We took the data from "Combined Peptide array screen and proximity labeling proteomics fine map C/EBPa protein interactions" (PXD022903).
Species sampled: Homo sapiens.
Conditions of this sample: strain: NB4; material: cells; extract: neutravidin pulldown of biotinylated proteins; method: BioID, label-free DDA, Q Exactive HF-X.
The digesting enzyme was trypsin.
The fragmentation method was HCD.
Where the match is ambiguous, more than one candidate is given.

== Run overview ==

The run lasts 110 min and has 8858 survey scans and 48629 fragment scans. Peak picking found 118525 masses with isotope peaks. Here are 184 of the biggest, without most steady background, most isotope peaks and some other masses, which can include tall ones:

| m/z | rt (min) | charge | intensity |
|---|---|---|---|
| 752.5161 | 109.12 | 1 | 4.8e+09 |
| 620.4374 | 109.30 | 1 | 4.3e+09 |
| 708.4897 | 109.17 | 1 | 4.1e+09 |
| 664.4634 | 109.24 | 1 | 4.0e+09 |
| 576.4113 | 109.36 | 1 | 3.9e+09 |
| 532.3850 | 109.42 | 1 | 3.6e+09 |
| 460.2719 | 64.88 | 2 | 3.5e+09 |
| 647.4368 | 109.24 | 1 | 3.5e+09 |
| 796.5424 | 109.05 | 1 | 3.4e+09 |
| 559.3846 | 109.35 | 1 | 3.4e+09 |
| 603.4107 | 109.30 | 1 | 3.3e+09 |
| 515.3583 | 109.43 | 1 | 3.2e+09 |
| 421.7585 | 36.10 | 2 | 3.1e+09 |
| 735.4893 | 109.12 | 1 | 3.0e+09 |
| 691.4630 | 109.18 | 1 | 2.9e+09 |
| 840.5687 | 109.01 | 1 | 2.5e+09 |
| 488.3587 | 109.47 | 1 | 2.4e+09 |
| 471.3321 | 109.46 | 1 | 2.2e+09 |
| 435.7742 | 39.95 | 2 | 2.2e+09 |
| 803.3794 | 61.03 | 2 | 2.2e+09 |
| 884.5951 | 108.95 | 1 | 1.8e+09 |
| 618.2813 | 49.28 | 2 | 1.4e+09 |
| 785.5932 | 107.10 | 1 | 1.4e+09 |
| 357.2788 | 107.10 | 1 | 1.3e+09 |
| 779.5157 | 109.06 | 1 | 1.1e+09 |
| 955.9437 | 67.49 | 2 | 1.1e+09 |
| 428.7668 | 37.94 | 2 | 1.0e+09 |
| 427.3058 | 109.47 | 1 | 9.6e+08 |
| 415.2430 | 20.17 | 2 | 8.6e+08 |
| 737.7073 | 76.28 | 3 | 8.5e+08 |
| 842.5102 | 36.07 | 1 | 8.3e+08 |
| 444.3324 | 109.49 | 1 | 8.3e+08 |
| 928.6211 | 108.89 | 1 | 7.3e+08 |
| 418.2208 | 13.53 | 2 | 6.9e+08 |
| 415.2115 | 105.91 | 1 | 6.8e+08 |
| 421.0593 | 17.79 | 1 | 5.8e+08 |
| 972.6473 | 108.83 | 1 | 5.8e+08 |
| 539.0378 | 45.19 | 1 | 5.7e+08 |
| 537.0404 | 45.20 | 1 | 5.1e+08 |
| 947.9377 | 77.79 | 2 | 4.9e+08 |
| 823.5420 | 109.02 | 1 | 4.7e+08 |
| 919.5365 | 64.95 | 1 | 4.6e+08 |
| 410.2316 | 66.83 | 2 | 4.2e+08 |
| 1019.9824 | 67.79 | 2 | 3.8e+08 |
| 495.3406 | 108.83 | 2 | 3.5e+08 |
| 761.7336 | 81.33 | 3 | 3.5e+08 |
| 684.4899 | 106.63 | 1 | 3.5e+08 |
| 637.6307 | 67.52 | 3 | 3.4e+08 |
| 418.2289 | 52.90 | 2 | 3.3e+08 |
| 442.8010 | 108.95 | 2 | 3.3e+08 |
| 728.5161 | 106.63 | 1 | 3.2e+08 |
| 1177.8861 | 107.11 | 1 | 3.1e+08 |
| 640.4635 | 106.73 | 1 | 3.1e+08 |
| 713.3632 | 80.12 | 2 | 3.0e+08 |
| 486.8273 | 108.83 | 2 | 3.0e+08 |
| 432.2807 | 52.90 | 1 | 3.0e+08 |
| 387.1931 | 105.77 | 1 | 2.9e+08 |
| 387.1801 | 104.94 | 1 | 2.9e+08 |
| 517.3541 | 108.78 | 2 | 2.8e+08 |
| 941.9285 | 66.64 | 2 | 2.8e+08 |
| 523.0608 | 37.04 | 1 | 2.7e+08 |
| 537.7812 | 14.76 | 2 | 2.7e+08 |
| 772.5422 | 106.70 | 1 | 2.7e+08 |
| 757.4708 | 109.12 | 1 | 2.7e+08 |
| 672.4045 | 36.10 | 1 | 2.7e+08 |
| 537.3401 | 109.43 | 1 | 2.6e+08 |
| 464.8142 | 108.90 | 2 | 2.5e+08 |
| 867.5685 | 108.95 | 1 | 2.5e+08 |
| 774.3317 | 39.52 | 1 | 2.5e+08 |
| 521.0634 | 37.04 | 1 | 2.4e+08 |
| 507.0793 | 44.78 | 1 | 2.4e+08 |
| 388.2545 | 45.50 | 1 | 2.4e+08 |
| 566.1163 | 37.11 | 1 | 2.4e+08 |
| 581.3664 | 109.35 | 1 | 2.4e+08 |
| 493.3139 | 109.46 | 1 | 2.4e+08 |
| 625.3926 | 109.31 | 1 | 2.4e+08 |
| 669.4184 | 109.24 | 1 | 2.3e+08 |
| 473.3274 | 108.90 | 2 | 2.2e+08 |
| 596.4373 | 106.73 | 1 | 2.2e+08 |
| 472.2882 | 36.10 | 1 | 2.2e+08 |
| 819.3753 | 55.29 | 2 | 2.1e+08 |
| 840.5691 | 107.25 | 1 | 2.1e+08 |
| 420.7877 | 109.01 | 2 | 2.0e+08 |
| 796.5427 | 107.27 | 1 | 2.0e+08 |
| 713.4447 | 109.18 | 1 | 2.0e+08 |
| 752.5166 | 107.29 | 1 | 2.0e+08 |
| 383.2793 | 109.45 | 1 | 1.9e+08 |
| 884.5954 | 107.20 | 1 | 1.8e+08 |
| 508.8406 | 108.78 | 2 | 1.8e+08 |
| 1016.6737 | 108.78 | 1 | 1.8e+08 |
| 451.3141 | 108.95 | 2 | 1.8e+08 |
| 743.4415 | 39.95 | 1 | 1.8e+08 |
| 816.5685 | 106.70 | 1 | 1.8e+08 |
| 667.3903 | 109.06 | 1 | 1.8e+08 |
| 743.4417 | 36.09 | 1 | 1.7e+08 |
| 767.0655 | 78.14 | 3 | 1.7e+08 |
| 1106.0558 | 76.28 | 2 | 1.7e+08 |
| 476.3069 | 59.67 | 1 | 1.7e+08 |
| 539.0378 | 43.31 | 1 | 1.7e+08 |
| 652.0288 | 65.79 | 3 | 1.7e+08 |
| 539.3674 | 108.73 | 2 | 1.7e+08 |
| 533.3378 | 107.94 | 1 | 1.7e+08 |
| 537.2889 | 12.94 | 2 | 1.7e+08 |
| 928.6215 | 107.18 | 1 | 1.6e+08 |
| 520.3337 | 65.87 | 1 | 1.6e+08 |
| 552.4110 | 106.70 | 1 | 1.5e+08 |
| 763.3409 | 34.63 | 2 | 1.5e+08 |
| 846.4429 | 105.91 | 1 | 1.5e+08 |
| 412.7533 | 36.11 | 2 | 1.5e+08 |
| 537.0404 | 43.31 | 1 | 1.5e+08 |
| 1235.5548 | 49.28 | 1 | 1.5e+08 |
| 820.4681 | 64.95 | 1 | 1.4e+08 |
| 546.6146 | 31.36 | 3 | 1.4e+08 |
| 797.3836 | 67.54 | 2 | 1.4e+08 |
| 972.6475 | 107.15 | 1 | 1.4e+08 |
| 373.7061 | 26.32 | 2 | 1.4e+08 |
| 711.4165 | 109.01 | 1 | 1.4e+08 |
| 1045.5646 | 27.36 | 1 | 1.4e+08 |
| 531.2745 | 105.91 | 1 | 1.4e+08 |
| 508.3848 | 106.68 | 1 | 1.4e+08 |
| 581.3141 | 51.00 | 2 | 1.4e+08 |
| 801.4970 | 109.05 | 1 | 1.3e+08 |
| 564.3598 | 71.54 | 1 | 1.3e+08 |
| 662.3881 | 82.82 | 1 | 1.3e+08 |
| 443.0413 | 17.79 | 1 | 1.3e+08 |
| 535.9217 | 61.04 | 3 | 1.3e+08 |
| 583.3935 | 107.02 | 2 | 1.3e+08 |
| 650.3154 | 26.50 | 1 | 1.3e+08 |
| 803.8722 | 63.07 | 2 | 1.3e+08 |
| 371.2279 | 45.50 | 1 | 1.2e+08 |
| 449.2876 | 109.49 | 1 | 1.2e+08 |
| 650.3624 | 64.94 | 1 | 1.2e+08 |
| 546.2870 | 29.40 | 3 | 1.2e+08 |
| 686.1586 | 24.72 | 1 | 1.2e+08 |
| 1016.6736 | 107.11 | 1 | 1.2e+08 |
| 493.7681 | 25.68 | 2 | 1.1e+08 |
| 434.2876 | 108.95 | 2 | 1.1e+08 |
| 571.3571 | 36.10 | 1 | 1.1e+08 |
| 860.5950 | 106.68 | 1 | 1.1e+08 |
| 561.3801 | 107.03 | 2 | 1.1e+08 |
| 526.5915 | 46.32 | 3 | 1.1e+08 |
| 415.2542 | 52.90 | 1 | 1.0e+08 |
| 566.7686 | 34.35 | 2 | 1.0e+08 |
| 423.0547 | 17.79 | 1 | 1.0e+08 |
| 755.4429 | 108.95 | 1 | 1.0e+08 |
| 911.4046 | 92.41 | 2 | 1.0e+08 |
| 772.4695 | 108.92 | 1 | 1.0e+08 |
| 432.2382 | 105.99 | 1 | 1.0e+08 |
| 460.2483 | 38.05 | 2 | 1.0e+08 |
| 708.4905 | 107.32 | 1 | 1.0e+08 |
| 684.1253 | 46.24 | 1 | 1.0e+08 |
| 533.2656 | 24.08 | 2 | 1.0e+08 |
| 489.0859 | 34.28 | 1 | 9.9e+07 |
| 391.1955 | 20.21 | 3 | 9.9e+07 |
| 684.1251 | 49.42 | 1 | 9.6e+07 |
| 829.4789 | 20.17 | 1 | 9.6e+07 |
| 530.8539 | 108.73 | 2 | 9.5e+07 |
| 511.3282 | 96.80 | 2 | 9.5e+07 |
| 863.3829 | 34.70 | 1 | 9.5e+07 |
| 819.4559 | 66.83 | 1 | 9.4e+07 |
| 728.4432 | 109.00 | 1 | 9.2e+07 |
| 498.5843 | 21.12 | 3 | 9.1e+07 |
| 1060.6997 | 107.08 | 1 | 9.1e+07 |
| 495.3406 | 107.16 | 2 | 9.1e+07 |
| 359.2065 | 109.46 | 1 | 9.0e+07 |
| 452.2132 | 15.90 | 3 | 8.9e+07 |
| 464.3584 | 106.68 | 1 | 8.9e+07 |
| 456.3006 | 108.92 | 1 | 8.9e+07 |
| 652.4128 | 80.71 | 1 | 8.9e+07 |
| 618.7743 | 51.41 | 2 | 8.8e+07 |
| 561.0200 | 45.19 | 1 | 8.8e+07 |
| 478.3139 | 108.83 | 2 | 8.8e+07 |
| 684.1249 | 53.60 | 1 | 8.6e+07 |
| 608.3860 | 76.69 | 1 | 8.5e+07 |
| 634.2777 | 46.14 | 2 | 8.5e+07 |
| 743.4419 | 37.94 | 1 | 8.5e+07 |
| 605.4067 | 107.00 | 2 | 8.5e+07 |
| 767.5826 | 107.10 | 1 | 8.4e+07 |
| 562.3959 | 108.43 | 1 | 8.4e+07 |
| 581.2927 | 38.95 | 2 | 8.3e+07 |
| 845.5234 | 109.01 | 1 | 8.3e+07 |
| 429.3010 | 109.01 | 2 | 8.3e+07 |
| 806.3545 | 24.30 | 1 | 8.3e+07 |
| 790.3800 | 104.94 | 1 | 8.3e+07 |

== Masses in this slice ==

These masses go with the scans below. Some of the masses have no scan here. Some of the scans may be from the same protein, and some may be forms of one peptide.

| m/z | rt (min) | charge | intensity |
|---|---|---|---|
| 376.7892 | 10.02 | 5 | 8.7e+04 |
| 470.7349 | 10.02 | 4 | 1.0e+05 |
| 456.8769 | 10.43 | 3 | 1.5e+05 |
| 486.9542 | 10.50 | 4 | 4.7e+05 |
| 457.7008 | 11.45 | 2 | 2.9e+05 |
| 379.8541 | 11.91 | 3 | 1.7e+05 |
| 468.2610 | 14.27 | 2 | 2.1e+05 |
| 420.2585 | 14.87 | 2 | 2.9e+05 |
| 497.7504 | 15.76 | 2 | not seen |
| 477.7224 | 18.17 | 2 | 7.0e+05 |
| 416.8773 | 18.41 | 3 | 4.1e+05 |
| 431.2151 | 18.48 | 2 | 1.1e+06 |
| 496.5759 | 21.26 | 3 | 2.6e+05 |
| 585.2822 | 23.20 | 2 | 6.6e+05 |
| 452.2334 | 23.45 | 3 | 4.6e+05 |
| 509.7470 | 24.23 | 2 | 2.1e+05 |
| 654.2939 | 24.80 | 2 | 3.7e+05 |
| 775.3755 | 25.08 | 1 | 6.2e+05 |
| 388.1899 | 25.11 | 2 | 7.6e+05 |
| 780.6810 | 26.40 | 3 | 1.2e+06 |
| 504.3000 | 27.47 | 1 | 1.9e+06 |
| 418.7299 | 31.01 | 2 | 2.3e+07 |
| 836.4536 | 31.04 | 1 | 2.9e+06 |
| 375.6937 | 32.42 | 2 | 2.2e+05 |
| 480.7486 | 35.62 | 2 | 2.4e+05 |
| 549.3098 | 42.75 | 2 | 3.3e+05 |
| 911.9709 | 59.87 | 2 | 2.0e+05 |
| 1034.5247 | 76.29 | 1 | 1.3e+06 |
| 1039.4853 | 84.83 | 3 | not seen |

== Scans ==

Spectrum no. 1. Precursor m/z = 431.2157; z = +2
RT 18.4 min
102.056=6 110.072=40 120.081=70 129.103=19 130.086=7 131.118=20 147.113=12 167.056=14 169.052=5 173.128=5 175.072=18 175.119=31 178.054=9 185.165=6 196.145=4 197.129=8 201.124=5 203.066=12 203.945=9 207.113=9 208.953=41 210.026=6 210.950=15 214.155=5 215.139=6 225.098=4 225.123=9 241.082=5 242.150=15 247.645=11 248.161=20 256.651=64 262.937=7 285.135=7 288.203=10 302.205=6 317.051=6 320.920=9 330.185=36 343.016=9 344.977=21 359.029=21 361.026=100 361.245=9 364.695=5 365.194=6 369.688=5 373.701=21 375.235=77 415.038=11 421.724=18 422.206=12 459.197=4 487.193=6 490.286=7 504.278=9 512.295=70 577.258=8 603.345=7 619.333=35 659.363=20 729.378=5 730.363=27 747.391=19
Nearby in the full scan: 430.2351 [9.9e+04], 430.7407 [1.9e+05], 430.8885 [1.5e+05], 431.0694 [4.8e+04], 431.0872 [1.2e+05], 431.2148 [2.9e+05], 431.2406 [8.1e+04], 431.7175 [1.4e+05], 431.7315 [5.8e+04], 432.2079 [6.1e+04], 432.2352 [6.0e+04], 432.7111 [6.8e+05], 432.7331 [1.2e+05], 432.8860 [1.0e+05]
Annotation:
* 175.119 = y1
* 288.203 = y2
* 375.235 = y3
* 512.295 = y4
* 256.651 = y4^2+
* 659.363 = y5
* 330.185 = y5^2+
* 373.701 = y6^2+
* 203.066 = b2
* 487.193 = b4
* 247.645 = y4-18^2+
* 364.695 = y6-18^2+
* 175.072 = a2
* 459.197 = a4
* 422.206 = precursor-18^2+
* 173.128 = int SL-28
* 201.124 = int SL
* 225.098 = int HS
* 285.135 = int FH
* 110.072 = imm H
* 120.081 = imm F
Likeliest peptide: DSFHSLR
ID confidence: almost certain
Alternatives: nothing close
Protein: Protein max (MAX, P61244)

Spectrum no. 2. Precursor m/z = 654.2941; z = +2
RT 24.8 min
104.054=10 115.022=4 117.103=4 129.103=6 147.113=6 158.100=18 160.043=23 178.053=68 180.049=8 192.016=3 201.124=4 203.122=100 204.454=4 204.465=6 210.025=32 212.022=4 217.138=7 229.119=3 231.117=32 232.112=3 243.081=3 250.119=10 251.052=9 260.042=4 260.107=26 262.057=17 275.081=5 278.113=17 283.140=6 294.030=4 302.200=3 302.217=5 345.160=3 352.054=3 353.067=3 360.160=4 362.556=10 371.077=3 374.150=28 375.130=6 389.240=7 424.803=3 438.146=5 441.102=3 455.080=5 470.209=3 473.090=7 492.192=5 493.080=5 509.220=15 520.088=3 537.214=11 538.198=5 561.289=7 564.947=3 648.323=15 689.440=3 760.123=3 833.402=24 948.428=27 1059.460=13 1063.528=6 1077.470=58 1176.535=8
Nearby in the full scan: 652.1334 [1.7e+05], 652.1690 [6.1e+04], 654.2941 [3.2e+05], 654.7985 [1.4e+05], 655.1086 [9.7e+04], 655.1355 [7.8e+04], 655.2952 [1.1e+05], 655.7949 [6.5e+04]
Annotation:
* 147.113 = y1
* 389.240 = y3
* 561.289 = y5
* 648.323 = y6
* 833.402 = y8
* 948.428 = y9
* 1077.470 = y10
* 1176.535 = y11
* 231.117 = b2
* 360.160 = b3
* 129.103 = y1-18
* 1059.460 = y10-18
* 203.122 = a2
* 201.124 = int VE-28
* 229.119 = int VE
* 104.054 = imm M
Likeliest peptide: MVEDGQSGDLEK
ID confidence: almost certain
Alternatives: nothing close
Protein: Ras-responsive element-binding protein 1 (RREB1, Q92766)

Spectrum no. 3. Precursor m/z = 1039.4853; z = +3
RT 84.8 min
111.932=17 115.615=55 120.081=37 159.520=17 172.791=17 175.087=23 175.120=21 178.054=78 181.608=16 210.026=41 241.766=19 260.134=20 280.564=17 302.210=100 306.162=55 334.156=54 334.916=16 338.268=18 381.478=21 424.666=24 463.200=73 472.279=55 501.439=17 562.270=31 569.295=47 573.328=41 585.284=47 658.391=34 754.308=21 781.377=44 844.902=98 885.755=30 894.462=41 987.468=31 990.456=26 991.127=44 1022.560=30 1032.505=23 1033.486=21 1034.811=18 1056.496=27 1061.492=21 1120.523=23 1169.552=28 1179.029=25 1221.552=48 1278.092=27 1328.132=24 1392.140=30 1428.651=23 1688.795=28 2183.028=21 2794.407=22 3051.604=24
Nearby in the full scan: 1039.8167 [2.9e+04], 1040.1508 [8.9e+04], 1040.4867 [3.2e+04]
Annotation:
* 175.120 = y1
* 658.391 = y5
* 1032.505 = y9
* 1169.552 = y10
* 585.284 = y10^2+
* 1688.795 = y15
* 844.902 = y15^2+
* 987.468 = y18^2+
* 1120.523 = y20^2+
* 1221.552 = y22^2+
* 1278.092 = y23^2+
* 1392.140 = y25^2+
* 990.456 = y26^3+
* 334.156 = b2
* 463.200 = b3
* 562.270 = b4
* 1428.651 = b12
* 306.162 = a2
* 1033.486 = precursor-18^3+
* 120.081 = imm F
Likeliest peptide: FWEVISDEHGIDPTGTYHGDSDLQLER
ID confidence: highly likely
Alternatives: nothing close
Protein: Tubulin beta-4B chain (TUBB4B, P68371) (or a close relative)

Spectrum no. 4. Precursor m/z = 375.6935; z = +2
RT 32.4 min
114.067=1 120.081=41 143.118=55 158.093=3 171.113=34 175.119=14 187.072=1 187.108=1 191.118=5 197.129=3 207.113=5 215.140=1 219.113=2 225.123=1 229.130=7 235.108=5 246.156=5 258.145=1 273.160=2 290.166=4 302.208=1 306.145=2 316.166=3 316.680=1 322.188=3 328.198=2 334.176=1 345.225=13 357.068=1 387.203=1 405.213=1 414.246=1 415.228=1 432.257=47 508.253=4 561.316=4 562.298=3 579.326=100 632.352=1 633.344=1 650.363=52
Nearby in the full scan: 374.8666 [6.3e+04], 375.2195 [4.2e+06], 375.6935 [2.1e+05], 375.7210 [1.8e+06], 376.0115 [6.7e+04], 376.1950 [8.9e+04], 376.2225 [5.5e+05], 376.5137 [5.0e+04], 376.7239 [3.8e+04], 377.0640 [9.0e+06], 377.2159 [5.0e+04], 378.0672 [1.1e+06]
Annotation: none
Likeliest peptide: no reliable match

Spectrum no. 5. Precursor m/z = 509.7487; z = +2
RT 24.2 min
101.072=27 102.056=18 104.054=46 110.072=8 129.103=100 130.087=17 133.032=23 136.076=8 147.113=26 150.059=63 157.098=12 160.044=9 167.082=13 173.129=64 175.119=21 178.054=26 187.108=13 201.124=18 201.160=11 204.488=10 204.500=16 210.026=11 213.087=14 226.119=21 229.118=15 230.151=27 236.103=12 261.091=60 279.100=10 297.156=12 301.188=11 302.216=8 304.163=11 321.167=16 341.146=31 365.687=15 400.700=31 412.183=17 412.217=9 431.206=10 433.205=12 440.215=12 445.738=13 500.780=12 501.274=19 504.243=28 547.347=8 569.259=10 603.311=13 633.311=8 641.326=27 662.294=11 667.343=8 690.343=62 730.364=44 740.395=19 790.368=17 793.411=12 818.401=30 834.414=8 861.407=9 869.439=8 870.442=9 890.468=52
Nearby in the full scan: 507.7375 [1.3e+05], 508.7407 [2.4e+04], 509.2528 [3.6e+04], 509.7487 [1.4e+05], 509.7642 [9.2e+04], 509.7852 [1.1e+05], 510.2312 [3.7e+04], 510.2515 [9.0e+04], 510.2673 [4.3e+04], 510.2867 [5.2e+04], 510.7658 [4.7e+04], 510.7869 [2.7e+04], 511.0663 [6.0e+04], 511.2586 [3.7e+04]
Annotation:
* 150.059 = y1
* 279.100 = y2
* 230.151 = b2
* 301.188 = b3
* 641.326 = b6
* 321.167 = b6^2+
* 740.395 = b7
* 869.439 = b8
* 261.091 = y2-18
* 297.156 = int APQ
* 341.146 = int PQD
* 412.183 = int APQD
* 440.215 = int PQDV
* 569.259 = int PQDVE
* 101.072 = imm Q
* 102.056 = imm E
* 104.054 = imm M
Likeliest peptide: TKAPQDVEM
ID confidence: almost certain
Alternatives: nothing close
Protein: Uncharacterized protein C11orf98 (C11orf98, E9PRG8)

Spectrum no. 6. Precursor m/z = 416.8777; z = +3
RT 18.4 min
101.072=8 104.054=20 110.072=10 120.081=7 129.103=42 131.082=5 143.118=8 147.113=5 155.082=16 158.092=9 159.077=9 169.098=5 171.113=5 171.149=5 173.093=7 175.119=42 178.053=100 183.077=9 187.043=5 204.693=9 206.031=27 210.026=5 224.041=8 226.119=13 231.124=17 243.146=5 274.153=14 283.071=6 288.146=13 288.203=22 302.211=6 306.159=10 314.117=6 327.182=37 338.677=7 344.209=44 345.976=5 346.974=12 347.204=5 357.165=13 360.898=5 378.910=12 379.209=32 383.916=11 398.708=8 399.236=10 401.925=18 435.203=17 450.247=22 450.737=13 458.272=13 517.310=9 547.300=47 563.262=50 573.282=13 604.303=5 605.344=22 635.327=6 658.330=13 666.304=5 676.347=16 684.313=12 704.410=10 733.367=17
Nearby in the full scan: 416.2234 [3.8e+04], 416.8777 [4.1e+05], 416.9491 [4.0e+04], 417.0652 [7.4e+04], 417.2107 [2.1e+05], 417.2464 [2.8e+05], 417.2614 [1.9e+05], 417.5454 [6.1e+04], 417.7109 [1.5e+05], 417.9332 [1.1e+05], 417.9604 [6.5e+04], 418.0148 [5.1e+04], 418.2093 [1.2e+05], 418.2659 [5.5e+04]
Annotation:
* 175.119 = y1
* 379.209 = y3
* 450.247 = y4
* 547.300 = y5
* 274.153 = y5^2+
* 158.092 = y1-17
* 658.330 = y6-17
* 450.737 = y8-17^2+
* 183.077 = b2-18
* 314.117 = b3-18
* 684.313 = b6-18
* 173.093 = a2
* 226.119 = int PAG
* 101.072 = imm Q
* 104.054 = imm M
* 120.081 = imm F
Likeliest peptide: EAMNKQPAGFR
ID confidence: highly likely
Alternatives: nothing close
Protein: Intermembrane lipid transfer protein VPS13A (VPS13A, Q96RL7)
Looks chimeric with: TGIQEMR [z=2] - b2 159.077, y2 306.159, y3 435.203, y4 563.262, y5 676.347, y6 733.367

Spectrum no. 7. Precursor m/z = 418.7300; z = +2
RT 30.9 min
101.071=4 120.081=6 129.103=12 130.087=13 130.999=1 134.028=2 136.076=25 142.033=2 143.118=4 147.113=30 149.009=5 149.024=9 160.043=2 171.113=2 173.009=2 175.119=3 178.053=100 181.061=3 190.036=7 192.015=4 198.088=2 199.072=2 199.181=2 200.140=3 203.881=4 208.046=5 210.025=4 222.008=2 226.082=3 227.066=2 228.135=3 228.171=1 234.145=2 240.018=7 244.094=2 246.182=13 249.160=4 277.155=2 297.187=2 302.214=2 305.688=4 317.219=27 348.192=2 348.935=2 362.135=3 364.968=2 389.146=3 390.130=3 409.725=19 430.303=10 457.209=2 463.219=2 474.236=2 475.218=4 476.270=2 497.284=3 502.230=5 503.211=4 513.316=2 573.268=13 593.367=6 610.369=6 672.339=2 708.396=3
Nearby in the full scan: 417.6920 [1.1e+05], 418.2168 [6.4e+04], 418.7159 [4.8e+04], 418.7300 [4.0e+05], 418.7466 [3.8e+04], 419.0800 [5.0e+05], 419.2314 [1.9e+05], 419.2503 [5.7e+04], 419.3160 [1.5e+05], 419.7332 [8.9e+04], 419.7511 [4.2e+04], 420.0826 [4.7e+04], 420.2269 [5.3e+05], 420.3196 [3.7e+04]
Annotation:
* 147.113 = y1
* 246.182 = y2
* 317.219 = y3
* 430.303 = y4
* 593.367 = y5
* 297.187 = y5^2+
* 708.396 = y6
* 244.094 = b2
* 129.103 = y1-18
* 130.087 = y1-17
* 228.171 = y2-18
* 226.082 = b2-18
* 227.066 = b2-17
* 389.146 = b3-18
* 390.130 = b3-17
* 502.230 = b4-18
* 503.211 = b4-17
* 573.268 = b5-18
* 672.339 = b6-18
* 101.071 = a1
* 409.725 = precursor-18^2+
* 143.118 = int AV-28
* 171.113 = int AV
* 249.160 = int YI-28
* 277.155 = int YI
* 348.192 = int YIA
* 463.219 = int DYIA
* 136.076 = imm Y
Likeliest peptide: QDYIAVK
ID confidence: almost certain
Alternatives: nothing close
Protein: Small ribosomal subunit protein uS7 (RPS5, P46782)

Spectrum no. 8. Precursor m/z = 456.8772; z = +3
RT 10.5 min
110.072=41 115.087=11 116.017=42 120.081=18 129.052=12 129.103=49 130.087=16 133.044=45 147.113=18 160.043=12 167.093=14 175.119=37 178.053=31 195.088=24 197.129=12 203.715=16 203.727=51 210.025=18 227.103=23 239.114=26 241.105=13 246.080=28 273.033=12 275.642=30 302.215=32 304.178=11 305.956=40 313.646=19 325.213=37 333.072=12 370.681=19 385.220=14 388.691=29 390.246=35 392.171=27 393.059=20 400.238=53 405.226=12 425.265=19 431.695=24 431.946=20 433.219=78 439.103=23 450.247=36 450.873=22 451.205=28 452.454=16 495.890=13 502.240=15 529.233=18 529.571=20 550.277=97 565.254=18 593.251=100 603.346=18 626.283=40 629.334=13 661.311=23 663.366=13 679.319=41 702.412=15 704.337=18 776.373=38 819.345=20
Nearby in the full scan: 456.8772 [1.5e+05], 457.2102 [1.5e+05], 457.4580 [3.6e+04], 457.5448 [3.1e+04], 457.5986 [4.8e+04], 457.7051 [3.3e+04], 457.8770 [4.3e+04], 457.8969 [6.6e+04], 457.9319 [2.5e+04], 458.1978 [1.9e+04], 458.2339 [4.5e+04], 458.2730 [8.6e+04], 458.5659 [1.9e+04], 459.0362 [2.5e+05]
Annotation:
* 175.119 = y1
* 390.246 = y3
* 550.277 = y4
* 275.642 = y4^2+
* 679.319 = y5
* 776.373 = y6
* 388.691 = y6^2+
* 304.178 = b2
* 433.219 = b3
* 593.251 = b4
* 819.345 = b6
* 661.311 = y5-18
* 405.226 = a3
* 565.254 = a4
* 450.873 = precursor-18^3+
* 451.205 = precursor-17^3+
* 120.081 = imm F
* 133.044 = imm C(cam)
Likeliest peptide: RFEC(+57.02)PEC(+57.02)SKR
ID confidence: almost certain
Alternatives: nothing close
Protein: Transcription factor Sp4 (SP4, Q02446)

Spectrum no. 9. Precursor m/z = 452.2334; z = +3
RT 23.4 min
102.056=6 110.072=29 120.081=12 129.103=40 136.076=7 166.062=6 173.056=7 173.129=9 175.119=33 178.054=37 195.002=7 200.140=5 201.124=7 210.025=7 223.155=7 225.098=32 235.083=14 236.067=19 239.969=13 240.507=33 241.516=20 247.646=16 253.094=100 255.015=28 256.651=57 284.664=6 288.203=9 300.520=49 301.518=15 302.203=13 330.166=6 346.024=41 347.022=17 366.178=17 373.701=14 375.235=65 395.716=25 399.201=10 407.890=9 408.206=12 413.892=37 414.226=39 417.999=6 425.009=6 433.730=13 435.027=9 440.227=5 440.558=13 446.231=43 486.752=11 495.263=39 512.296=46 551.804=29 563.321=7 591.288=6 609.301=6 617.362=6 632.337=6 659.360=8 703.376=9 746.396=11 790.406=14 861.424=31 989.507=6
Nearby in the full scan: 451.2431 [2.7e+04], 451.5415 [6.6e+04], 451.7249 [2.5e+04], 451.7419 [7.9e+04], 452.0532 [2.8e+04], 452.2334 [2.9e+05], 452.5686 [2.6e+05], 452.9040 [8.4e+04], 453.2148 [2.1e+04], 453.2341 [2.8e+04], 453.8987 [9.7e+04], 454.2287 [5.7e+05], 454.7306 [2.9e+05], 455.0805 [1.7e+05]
Compared with scan 1, this peptide measures about 493.26 Da heavier. The peaks in common include that scan's y1, y2, y3, y4, y4^2+, y5 and y6^2+.
Annotation:
* 175.119 = y1
* 288.203 = y2
* 375.235 = y3
* 512.296 = y4
* 256.651 = y4^2+
* 659.360 = y5
* 746.396 = y6
* 373.701 = y6^2+
* 861.424 = y7
* 495.263 = y8^2+
* 551.804 = y9^2+
* 413.892 = y10^3+
* 253.094 = b2
* 366.178 = b3
* 609.301 = b5
* 247.646 = y4-18^2+
* 486.752 = y8-17^2+
* 235.083 = b2-18
* 591.288 = b5-18
* 225.098 = a2
* 446.231 = precursor-18^3+
* 173.129 = int SL-28
* 201.124 = int SL
* 110.072 = imm H
* 120.081 = imm F
* 414.226 = y10^3+ M+1
Likeliest peptide: DHIKDSFHSLR
ID confidence: almost certain
Alternatives: nothing close
Protein: Protein max (MAX, P61244)

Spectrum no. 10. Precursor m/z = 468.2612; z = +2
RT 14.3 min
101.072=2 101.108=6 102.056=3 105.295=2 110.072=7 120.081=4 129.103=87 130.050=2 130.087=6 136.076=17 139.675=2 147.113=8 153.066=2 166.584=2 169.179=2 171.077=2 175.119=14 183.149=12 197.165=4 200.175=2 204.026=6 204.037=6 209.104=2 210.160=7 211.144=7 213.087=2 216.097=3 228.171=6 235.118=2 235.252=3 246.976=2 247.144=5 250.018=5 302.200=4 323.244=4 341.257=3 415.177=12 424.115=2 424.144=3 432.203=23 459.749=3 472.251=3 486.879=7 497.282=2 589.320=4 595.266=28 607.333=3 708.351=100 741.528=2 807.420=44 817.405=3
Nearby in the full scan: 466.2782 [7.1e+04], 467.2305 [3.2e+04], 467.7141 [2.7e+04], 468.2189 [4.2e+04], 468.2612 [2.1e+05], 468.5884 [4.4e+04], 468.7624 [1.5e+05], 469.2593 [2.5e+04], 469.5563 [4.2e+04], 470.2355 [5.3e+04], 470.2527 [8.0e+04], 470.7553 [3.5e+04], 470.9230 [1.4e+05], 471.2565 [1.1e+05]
Annotation:
* 175.119 = y1
* 432.203 = y3
* 595.266 = y4
* 708.351 = y5
* 807.420 = y6
* 228.171 = b2
* 341.257 = b3
* 415.177 = y3-17
* 210.160 = b2-18
* 211.144 = b2-17
* 323.244 = b3-18
* 101.108 = a1
* 200.175 = a2
* 459.749 = precursor-17^2+
* 136.076 = imm Y
Likeliest peptide: KVLYPC(+57.02)R
ID confidence: almost certain
Alternatives: nothing close
Protein: Ras-responsive element-binding protein 1 (RREB1, Q92766)

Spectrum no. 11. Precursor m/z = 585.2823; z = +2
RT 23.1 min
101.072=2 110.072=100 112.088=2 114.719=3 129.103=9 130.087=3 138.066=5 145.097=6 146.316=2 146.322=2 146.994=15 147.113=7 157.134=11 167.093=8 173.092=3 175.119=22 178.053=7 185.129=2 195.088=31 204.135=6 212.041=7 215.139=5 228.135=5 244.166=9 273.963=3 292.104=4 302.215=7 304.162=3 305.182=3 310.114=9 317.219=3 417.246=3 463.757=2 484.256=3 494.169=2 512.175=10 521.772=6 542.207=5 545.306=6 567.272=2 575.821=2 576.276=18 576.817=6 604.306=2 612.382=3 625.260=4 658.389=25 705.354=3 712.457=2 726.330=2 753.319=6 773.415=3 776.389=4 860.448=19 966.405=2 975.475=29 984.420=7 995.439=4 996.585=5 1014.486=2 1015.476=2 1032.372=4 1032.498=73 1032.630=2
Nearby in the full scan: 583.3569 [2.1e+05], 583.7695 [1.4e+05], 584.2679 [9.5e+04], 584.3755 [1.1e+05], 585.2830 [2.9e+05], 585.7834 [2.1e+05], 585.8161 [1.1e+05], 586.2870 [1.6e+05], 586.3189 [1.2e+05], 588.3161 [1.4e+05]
Against scan 3, the neutral mass is about 1946.88 Da lighter. Shared peaks include scan 3's y1, y5 and y9.
Annotation:
* 175.119 = y1
* 304.162 = y2
* 417.246 = y3
* 545.306 = y4
* 658.389 = y5
* 773.415 = y6
* 860.448 = y7
* 975.475 = y8
* 1032.498 = y9
* 195.088 = b2
* 310.114 = b3
* 512.175 = b5
* 625.260 = b6
* 753.319 = b7
* 995.439 = b9
* 1014.486 = y9-18
* 1015.476 = y9-17
* 292.104 = b3-18
* 494.169 = b5-18
* 167.093 = a2
* 576.276 = precursor-18^2+
* 101.072 = imm Q
* 110.072 = imm H
* 112.088 = imm R-17
Likeliest peptide: HGDSDLQLER
ID confidence: almost certain
Alternatives: nothing close
Protein: Tubulin beta-4B chain (TUBB4B, P68371) (or a close relative)

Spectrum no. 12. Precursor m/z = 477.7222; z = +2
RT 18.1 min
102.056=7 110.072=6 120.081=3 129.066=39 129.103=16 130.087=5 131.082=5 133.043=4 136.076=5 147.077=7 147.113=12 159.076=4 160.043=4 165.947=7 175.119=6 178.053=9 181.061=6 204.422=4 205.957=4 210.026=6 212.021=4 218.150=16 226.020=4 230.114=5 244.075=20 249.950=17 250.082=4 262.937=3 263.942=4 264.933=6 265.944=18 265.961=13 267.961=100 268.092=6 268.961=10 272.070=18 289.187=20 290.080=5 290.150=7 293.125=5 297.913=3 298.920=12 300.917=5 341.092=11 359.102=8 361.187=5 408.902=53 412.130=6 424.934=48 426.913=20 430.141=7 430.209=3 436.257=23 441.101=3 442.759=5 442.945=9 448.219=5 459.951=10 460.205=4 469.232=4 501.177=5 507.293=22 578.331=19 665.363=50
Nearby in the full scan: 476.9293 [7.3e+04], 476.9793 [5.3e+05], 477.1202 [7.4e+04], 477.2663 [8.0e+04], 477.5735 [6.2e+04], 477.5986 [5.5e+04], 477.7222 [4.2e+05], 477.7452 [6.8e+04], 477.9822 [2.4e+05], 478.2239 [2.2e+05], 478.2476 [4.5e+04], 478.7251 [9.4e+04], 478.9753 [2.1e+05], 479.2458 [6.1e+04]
Annotation:
* 147.113 = y1
* 218.150 = y2
* 289.187 = y3
* 436.257 = y4
* 507.293 = y5
* 578.331 = y6
* 665.363 = y7
* 290.080 = b2
* 129.103 = y1-18
* 130.087 = y1-17
* 272.070 = b2-18
* 359.102 = b3-18
* 430.141 = b4-18
* 501.177 = b5-18
* 102.056 = a1
* 230.114 = int SAA
* 290.150 = int AAF
* 361.187 = int AAFA
* 120.081 = imm F
* 133.043 = imm C(cam)
Likeliest peptide: EC(+57.02)SAAFAAK
ID confidence: almost certain
Alternatives: nothing close
Protein: Ras-responsive element-binding protein 1 (RREB1, Q92766)

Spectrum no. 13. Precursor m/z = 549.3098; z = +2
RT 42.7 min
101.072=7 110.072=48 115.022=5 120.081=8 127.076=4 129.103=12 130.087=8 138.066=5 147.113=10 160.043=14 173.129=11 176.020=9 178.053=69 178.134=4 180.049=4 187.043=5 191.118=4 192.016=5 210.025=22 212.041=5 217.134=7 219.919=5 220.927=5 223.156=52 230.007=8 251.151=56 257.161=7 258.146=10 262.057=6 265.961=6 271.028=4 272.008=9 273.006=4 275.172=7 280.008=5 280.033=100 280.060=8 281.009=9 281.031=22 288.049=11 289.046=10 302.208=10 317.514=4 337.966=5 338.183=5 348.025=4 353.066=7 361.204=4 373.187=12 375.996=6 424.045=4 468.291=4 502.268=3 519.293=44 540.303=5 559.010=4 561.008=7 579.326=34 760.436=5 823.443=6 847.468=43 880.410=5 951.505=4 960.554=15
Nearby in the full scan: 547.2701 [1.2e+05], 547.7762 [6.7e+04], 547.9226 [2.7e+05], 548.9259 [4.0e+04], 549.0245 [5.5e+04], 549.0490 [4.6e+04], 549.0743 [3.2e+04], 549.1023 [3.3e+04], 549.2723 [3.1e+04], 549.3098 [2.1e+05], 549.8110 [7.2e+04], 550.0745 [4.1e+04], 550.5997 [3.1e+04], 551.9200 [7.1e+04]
Annotation:
* 147.113 = y1
* 275.172 = y2
* 519.293 = y4
* 760.436 = y6
* 847.468 = y7
* 960.554 = y8
* 251.151 = b2
* 338.183 = b3
* 579.326 = b5
* 823.443 = b7
* 951.505 = b8
* 129.103 = y1-18
* 130.087 = y1-17
* 257.161 = y2-18
* 258.146 = y2-17
* 502.268 = y4-17
* 217.134 = b4-18^2+
* 223.156 = a2
* 540.303 = precursor-18^2+
* 373.187 = int QPF
* 101.072 = imm Q
* 110.072 = imm H
* 120.081 = imm F
Likeliest peptide: HLSLQPFQK
ID confidence: almost certain
Alternatives: nothing close
Protein: Ras-responsive element-binding protein 1 (RREB1, Q92766)

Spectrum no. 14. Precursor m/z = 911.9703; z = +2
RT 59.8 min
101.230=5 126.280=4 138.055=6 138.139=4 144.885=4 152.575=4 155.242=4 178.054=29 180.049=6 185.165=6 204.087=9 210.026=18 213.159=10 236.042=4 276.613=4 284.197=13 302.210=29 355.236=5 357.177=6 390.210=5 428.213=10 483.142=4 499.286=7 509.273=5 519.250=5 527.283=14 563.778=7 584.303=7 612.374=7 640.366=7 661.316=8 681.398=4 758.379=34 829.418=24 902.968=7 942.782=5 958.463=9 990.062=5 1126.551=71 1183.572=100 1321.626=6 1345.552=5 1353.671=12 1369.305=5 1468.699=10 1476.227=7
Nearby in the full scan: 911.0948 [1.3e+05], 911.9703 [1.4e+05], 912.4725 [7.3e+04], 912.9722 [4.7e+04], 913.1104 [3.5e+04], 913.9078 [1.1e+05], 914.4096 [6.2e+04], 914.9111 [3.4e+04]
Annotation:
* 390.210 = y4
* 519.250 = y5
* 758.379 = y8
* 829.418 = y9
* 958.463 = y10
* 1126.551 = y12
* 563.778 = y12^2+
* 1183.572 = y13
* 1353.671 = y15
* 1468.699 = y16
* 213.159 = b2
* 284.197 = b3
* 355.236 = b4
* 527.283 = b6
* 640.366 = b7
* 509.273 = b6-18
* 185.165 = a2
* 499.286 = a6
* 612.374 = a7
* 902.968 = precursor-18^2+
* 357.177 = int ADGL
Likeliest peptide: VLAADGLGPAEAPAAEASGR
ID confidence: almost certain
Alternatives: nothing close
Protein: Ras-responsive element-binding protein 1 (RREB1, Q92766)

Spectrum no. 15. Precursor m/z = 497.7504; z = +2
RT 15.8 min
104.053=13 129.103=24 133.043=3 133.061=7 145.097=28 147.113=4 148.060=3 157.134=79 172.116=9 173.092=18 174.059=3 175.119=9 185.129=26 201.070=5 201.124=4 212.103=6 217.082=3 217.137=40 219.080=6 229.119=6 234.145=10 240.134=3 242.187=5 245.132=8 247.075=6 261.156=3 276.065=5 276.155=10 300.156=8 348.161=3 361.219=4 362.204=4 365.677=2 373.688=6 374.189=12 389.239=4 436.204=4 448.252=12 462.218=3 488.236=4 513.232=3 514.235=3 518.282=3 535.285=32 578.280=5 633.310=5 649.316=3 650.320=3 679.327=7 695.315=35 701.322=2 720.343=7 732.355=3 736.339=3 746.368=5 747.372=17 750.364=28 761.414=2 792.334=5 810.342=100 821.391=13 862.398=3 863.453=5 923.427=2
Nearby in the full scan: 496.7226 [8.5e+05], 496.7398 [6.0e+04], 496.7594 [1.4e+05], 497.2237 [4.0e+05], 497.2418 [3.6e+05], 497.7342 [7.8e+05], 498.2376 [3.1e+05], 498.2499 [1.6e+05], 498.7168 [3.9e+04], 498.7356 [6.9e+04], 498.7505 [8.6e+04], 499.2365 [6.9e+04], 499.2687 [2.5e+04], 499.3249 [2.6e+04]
Annotation:
* 147.113 = y1
* 261.156 = y2
* 362.204 = y3
* 578.280 = y5
* 679.327 = y6
* 750.364 = y7
* 863.453 = y8
* 245.132 = b2
* 129.103 = y1-18
* 732.355 = y7-18
* 217.137 = a2
* 104.053 = imm M
Likeliest peptide: MLATTDTNK
ID confidence: almost certain
Alternatives: nothing close
Protein: Ras-responsive element-binding protein 1 (RREB1, Q92766)

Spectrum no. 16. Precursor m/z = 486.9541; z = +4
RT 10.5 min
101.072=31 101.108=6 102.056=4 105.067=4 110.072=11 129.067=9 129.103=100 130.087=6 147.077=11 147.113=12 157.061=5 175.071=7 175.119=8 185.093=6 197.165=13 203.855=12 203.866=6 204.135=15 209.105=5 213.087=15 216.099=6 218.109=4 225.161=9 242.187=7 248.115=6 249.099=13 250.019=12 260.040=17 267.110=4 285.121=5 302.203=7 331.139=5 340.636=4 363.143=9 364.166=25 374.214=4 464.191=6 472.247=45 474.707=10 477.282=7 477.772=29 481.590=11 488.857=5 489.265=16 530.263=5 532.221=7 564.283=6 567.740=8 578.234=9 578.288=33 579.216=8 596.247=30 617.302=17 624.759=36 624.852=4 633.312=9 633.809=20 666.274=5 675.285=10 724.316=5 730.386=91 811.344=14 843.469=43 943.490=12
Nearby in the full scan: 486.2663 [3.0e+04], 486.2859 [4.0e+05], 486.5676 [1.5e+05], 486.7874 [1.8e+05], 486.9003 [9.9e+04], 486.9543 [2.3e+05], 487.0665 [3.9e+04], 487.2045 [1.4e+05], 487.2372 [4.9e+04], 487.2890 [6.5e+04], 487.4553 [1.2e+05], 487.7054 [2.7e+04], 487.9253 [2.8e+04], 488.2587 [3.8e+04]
Annotation:
* 147.113 = y1
* 204.135 = y2
* 364.166 = y3
* 564.283 = y5
* 724.316 = y6
* 474.707 = y8^2+
* 532.221 = y9^2+
* 624.759 = y12^2+
* 675.285 = y13^2+
* 596.247 = b5
* 811.344 = b8
* 567.740 = b11^2+
* 129.103 = y1-18
* 130.087 = y1-17
* 666.274 = y13-18^2+
* 248.115 = b2-18
* 249.099 = b2-17
* 363.143 = b3-17
* 464.191 = b4-17
* 578.234 = b5-18
* 579.216 = b5-17
* 340.636 = b6-17^2+
* 101.072 = a1
* 216.099 = int TGG
* 101.108 = imm K
* 110.072 = imm H
Likeliest peptide: QHNTDTGGADHSC(+57.02)SIC(+57.02)GK
ID confidence: almost certain
Alternatives: nothing close
Protein: Ras-responsive element-binding protein 1 (RREB1, Q92766)
Looks chimeric with: KILENAQR [z=2] - y1 175.119, b2 242.187, y3 374.214, y5 617.302, y6 730.386, y7 843.469

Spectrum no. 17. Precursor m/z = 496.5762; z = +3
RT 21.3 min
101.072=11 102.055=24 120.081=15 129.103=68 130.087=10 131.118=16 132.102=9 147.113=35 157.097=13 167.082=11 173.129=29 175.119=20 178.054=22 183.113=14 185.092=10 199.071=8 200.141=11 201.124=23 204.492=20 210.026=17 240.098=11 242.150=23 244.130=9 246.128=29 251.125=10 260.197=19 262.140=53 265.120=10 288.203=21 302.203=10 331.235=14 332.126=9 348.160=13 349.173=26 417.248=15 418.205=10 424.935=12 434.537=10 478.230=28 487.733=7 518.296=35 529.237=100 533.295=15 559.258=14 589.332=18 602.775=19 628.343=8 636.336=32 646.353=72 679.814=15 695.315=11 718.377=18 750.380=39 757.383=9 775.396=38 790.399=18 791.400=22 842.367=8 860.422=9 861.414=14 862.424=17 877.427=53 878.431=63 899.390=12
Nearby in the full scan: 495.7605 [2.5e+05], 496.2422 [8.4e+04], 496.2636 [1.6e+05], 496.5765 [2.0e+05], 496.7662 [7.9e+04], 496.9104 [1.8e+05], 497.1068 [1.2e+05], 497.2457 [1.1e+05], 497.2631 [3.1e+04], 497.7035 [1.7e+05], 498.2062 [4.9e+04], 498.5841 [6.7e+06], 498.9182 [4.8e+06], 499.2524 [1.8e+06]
Annotation:
* 175.119 = y1
* 288.203 = y2
* 417.248 = y3
* 518.296 = y4
* 589.332 = y5
* 646.353 = y6
* 775.396 = y7
* 862.424 = y8
* 529.237 = b4
* 265.120 = b4^2+
* 842.367 = b7
* 899.390 = b8
* 628.343 = y6-18
* 757.383 = y7-18
* 695.315 = b6-18
* 348.160 = b6-18^2+
* 101.072 = imm Q
* 102.055 = imm E
Likeliest peptide: DREQPSEGATELR
ID confidence: almost certain
Alternatives: nothing close
Protein: Ras-responsive element-binding protein 1 (RREB1, Q92766)

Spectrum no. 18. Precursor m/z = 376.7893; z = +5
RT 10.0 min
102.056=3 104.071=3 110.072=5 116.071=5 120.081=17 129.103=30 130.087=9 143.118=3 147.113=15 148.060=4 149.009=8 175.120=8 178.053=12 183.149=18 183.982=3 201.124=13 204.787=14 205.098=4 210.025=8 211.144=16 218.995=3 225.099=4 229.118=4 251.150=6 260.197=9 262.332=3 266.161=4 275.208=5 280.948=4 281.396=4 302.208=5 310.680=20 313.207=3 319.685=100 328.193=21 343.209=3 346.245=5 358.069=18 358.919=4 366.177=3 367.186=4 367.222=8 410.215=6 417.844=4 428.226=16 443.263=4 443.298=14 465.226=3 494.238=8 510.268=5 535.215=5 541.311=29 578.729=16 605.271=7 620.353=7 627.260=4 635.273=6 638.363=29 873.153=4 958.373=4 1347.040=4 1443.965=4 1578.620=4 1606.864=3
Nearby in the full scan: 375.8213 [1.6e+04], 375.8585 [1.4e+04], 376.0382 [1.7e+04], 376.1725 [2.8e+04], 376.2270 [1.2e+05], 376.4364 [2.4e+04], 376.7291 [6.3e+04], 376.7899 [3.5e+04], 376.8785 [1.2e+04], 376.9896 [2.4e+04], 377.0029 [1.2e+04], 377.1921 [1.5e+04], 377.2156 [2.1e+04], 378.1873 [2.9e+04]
Annotation:
* 147.113 = y1
* 275.208 = y2
* 346.245 = y3
* 443.298 = y4
* 201.124 = b2
* 635.273 = b11^2+
* 129.103 = y1-18
* 130.087 = y1-17
* 102.056 = imm E
* 110.072 = imm H
Likeliest peptide: LSHDAESEREDPAPAKK
ID confidence: highly likely
Alternatives: nothing close
Protein: Ras-responsive element-binding protein 1 (RREB1, Q92766)

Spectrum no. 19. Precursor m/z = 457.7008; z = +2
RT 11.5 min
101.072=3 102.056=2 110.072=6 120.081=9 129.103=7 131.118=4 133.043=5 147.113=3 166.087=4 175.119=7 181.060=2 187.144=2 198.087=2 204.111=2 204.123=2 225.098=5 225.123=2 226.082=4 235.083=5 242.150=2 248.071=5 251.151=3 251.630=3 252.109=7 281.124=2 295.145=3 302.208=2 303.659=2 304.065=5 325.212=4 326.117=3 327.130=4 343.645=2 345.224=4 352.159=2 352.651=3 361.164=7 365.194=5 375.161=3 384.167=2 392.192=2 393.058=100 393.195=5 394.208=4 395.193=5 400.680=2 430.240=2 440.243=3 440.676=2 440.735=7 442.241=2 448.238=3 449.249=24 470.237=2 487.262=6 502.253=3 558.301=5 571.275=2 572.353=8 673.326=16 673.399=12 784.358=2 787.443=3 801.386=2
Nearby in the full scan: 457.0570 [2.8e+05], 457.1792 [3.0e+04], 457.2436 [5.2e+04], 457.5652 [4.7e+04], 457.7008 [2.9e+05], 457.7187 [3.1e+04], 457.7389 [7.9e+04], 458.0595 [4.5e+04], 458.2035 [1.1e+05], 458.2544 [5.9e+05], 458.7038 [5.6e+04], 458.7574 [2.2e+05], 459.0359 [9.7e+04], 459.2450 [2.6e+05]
Annotation:
* 166.087 = y1
* 326.117 = y2
* 400.680 = y6^2+
* 252.109 = b2
* 365.194 = b3
* 502.253 = b4
* 251.630 = b4^2+
* 295.145 = b5^2+
* 375.161 = b6^2+
* 235.083 = b2-17
* 571.275 = b5-18
* 110.072 = imm H
* 120.081 = imm F
* 133.043 = imm C(cam)
Likeliest peptide: NHIHSC(+57.02)F
ID confidence: more likely than not
Alternatives: nothing close
Protein: Atlastin-3 (ATL3, Q6DD88), if the peptide is right

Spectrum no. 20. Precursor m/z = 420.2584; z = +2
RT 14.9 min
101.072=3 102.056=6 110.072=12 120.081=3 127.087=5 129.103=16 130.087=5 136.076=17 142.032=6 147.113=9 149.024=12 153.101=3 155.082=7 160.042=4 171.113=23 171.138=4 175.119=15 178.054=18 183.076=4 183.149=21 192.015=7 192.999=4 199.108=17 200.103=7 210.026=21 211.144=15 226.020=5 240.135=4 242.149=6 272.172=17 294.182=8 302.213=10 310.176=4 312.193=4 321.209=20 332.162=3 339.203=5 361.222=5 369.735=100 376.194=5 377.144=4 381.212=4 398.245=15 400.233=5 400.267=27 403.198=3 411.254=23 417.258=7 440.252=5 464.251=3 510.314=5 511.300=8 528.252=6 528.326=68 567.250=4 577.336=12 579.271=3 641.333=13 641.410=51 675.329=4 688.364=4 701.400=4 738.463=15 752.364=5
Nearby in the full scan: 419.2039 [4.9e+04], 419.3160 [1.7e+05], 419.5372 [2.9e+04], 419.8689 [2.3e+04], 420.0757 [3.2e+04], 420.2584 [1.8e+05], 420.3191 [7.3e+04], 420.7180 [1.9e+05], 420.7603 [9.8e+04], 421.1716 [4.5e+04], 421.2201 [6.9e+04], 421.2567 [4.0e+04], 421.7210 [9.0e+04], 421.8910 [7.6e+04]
Annotation:
* 147.113 = y1
* 400.267 = y3
* 528.326 = y4
* 641.410 = y5
* 321.209 = y5^2+
* 738.463 = y6
* 369.735 = y6^2+
* 199.108 = b2
* 312.193 = b3
* 440.252 = b4
* 129.103 = y1-18
* 130.087 = y1-17
* 510.314 = y4-18
* 511.300 = y4-17
* 361.222 = y6-17^2+
* 294.182 = b3-18
* 171.113 = a2
* 411.254 = precursor-18^2+
* 183.149 = int PL-28
* 211.144 = int PL
* 242.149 = int LQ
* 339.203 = int PLQ
* 101.072 = imm Q
Likeliest peptide: TPLQPRK
ID confidence: more likely than not
Alternatives: nothing close

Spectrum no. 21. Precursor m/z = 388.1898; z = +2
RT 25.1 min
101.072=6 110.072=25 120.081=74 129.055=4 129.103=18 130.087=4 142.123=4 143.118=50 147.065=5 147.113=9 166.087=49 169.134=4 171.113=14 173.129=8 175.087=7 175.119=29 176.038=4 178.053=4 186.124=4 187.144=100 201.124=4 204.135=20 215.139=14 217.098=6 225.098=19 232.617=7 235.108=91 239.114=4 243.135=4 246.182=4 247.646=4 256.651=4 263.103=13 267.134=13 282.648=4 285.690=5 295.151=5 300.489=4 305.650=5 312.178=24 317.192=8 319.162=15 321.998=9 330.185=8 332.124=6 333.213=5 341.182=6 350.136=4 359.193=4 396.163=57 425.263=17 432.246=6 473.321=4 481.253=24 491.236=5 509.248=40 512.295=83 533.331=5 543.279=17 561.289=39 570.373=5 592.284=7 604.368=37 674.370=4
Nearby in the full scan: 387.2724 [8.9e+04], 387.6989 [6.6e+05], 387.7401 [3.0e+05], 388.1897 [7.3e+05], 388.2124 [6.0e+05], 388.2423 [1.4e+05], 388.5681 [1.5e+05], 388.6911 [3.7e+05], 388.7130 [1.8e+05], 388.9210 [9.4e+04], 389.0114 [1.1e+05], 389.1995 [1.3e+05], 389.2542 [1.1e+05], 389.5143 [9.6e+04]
Annotation:
* 166.087 = y1
* 267.134 = y2
* 225.098 = b2
* 396.163 = b4
* 509.248 = b5
* 305.650 = b6^2+
* 491.236 = b5-18
* 592.284 = b6-18
* 481.253 = a5
* 110.072 = imm H
* 120.081 = imm F
Likeliest peptide: HSGNITF
ID confidence: highly likely
Alternatives: nothing close
Protein: Large ribosomal subunit protein uL11 (RPL12, P30050)

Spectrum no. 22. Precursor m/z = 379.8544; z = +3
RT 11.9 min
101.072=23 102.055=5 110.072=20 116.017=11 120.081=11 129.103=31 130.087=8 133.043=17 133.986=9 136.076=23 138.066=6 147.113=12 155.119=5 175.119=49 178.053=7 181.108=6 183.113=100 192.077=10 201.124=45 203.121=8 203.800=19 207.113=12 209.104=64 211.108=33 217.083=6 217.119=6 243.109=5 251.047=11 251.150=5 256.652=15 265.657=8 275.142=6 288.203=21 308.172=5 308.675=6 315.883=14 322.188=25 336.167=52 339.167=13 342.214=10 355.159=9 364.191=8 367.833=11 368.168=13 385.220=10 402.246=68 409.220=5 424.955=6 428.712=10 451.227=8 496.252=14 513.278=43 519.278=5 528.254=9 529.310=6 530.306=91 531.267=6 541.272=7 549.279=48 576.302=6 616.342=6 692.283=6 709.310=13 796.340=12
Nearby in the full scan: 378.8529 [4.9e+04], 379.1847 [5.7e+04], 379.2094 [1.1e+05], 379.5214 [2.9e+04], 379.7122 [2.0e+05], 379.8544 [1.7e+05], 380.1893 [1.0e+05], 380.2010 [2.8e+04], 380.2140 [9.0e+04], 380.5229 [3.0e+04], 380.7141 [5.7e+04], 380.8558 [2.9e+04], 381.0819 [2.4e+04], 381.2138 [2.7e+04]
Annotation:
* 175.119 = y1
* 322.188 = y2
* 409.220 = y3
* 549.279 = y5
* 275.142 = y5^2+
* 709.310 = y6
* 355.159 = y6^2+
* 796.340 = y7
* 342.214 = b4
* 531.267 = y5-18
* 692.283 = y6-17
* 120.081 = imm F
* 133.043 = imm C(cam)
Likeliest peptide: KGGVSC(+57.02)GT(-18.01)SFR
ID confidence: highly likely
Alternatives: nothing close
Protein: Wings apart-like protein homolog (WAPL, Q7Z5K2)

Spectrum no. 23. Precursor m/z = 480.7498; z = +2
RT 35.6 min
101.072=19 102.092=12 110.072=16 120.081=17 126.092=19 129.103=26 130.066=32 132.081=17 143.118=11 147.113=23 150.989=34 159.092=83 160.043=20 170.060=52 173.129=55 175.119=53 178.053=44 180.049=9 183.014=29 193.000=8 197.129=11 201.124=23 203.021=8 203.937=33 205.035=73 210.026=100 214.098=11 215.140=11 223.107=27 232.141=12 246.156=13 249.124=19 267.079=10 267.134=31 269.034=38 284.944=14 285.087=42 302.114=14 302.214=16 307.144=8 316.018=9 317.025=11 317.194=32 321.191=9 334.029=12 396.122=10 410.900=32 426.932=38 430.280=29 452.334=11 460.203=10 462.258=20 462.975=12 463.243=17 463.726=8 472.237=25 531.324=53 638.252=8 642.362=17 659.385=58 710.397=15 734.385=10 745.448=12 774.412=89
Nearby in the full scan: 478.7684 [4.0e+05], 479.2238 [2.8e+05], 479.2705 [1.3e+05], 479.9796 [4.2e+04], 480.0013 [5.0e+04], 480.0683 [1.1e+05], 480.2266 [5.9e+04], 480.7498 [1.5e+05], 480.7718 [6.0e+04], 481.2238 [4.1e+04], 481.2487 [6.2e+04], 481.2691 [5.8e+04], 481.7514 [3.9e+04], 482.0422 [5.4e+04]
Annotation:
* 175.119 = y1
* 246.156 = y2
* 317.194 = y3
* 430.280 = y4
* 531.324 = y5
* 659.385 = y6
* 774.412 = y7
* 302.114 = b2
* 642.362 = y6-17
* 321.191 = y6-18^2+
* 472.237 = precursor-17^2+
* 101.072 = imm Q
* 159.092 = imm W
Likeliest peptide: WDQTLAAR
ID confidence: almost certain
Alternatives: nothing close
Protein: Protein polybromo-1 (PBRM1, Q86U86)

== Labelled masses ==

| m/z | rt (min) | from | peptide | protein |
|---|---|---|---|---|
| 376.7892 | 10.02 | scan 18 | LSHDAESEREDPAPAKK | RREB1 |
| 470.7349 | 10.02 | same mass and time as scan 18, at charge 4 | LSHDAESEREDPAPAKK | RREB1 |
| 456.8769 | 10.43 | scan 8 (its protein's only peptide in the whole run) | RFEC(+57.02)PEC(+57.02)SKR | SP4 (rests on one peptide) |
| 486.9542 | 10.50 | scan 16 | QHNTDTGGADHSC(+57.02)SIC(+57.02)GK | RREB1 |
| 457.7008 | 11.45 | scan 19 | NHIHSC(+57.02)F (uncertain) | ATL3, if the peptide is right |
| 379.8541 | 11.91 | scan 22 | KGGVSC(+57.02)GT(-18.01)SFR | WAPL |
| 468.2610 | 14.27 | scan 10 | KVLYPC(+57.02)R | RREB1 |
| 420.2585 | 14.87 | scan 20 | TPLQPRK (uncertain) | - |
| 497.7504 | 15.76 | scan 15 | MLATTDTNK | RREB1 |
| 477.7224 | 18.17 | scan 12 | EC(+57.02)SAAFAAK | RREB1 |
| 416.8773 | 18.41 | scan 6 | EAMNKQPAGFR | VPS13A |
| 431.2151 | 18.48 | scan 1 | DSFHSLR | MAX |
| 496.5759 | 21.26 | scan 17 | DREQPSEGATELR | RREB1 |
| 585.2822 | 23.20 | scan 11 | HGDSDLQLER | TUBB4B (or a close relative) |
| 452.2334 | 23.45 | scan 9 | DHIKDSFHSLR | MAX |
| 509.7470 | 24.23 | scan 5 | TKAPQDVEM | C11orf98 |
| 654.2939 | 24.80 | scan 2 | MVEDGQSGDLEK | RREB1 |
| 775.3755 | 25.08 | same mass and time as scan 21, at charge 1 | HSGNITF | RPL12 |
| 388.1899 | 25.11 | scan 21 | HSGNITF | RPL12 |
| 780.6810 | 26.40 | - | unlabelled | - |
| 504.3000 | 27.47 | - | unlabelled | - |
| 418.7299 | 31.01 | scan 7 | QDYIAVK | RPS5 |
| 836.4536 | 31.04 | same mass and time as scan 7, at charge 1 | QDYIAVK | RPS5 |
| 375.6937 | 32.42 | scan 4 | unlabelled | - |
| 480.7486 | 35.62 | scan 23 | WDQTLAAR | PBRM1 |
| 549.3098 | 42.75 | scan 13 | HLSLQPFQK | RREB1 |
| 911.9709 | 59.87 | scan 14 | VLAADGLGPAEAPAAEASGR | RREB1 |
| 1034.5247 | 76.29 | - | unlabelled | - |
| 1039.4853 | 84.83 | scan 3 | FWEVISDEHGIDPTGTYHGDSDLQLER | TUBB4B (or a close relative) |

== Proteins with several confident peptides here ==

- Scans 1 and 9: 2 peptides of Protein max (MAX, P61244). These scans cover residues 37-47 of its 160 residues.
- Scans 2, 10, 12, 13, 14, 15, 16, 17 and 18: 9 peptides of Ras-responsive element-binding protein 1 (RREB1, Q92766). These scans cover residues 87-104, 174-202, 436-444, 640-646, 794-802, 825-844, 1184-1192 and 1291-1303 of its 1687 residues.
- Scans 3 and 11: 2 peptides of Tubulin beta-4B chain (TUBB4B, P68371). These scans cover residues 20-46 of its 445 residues. Each could also come from a close relative.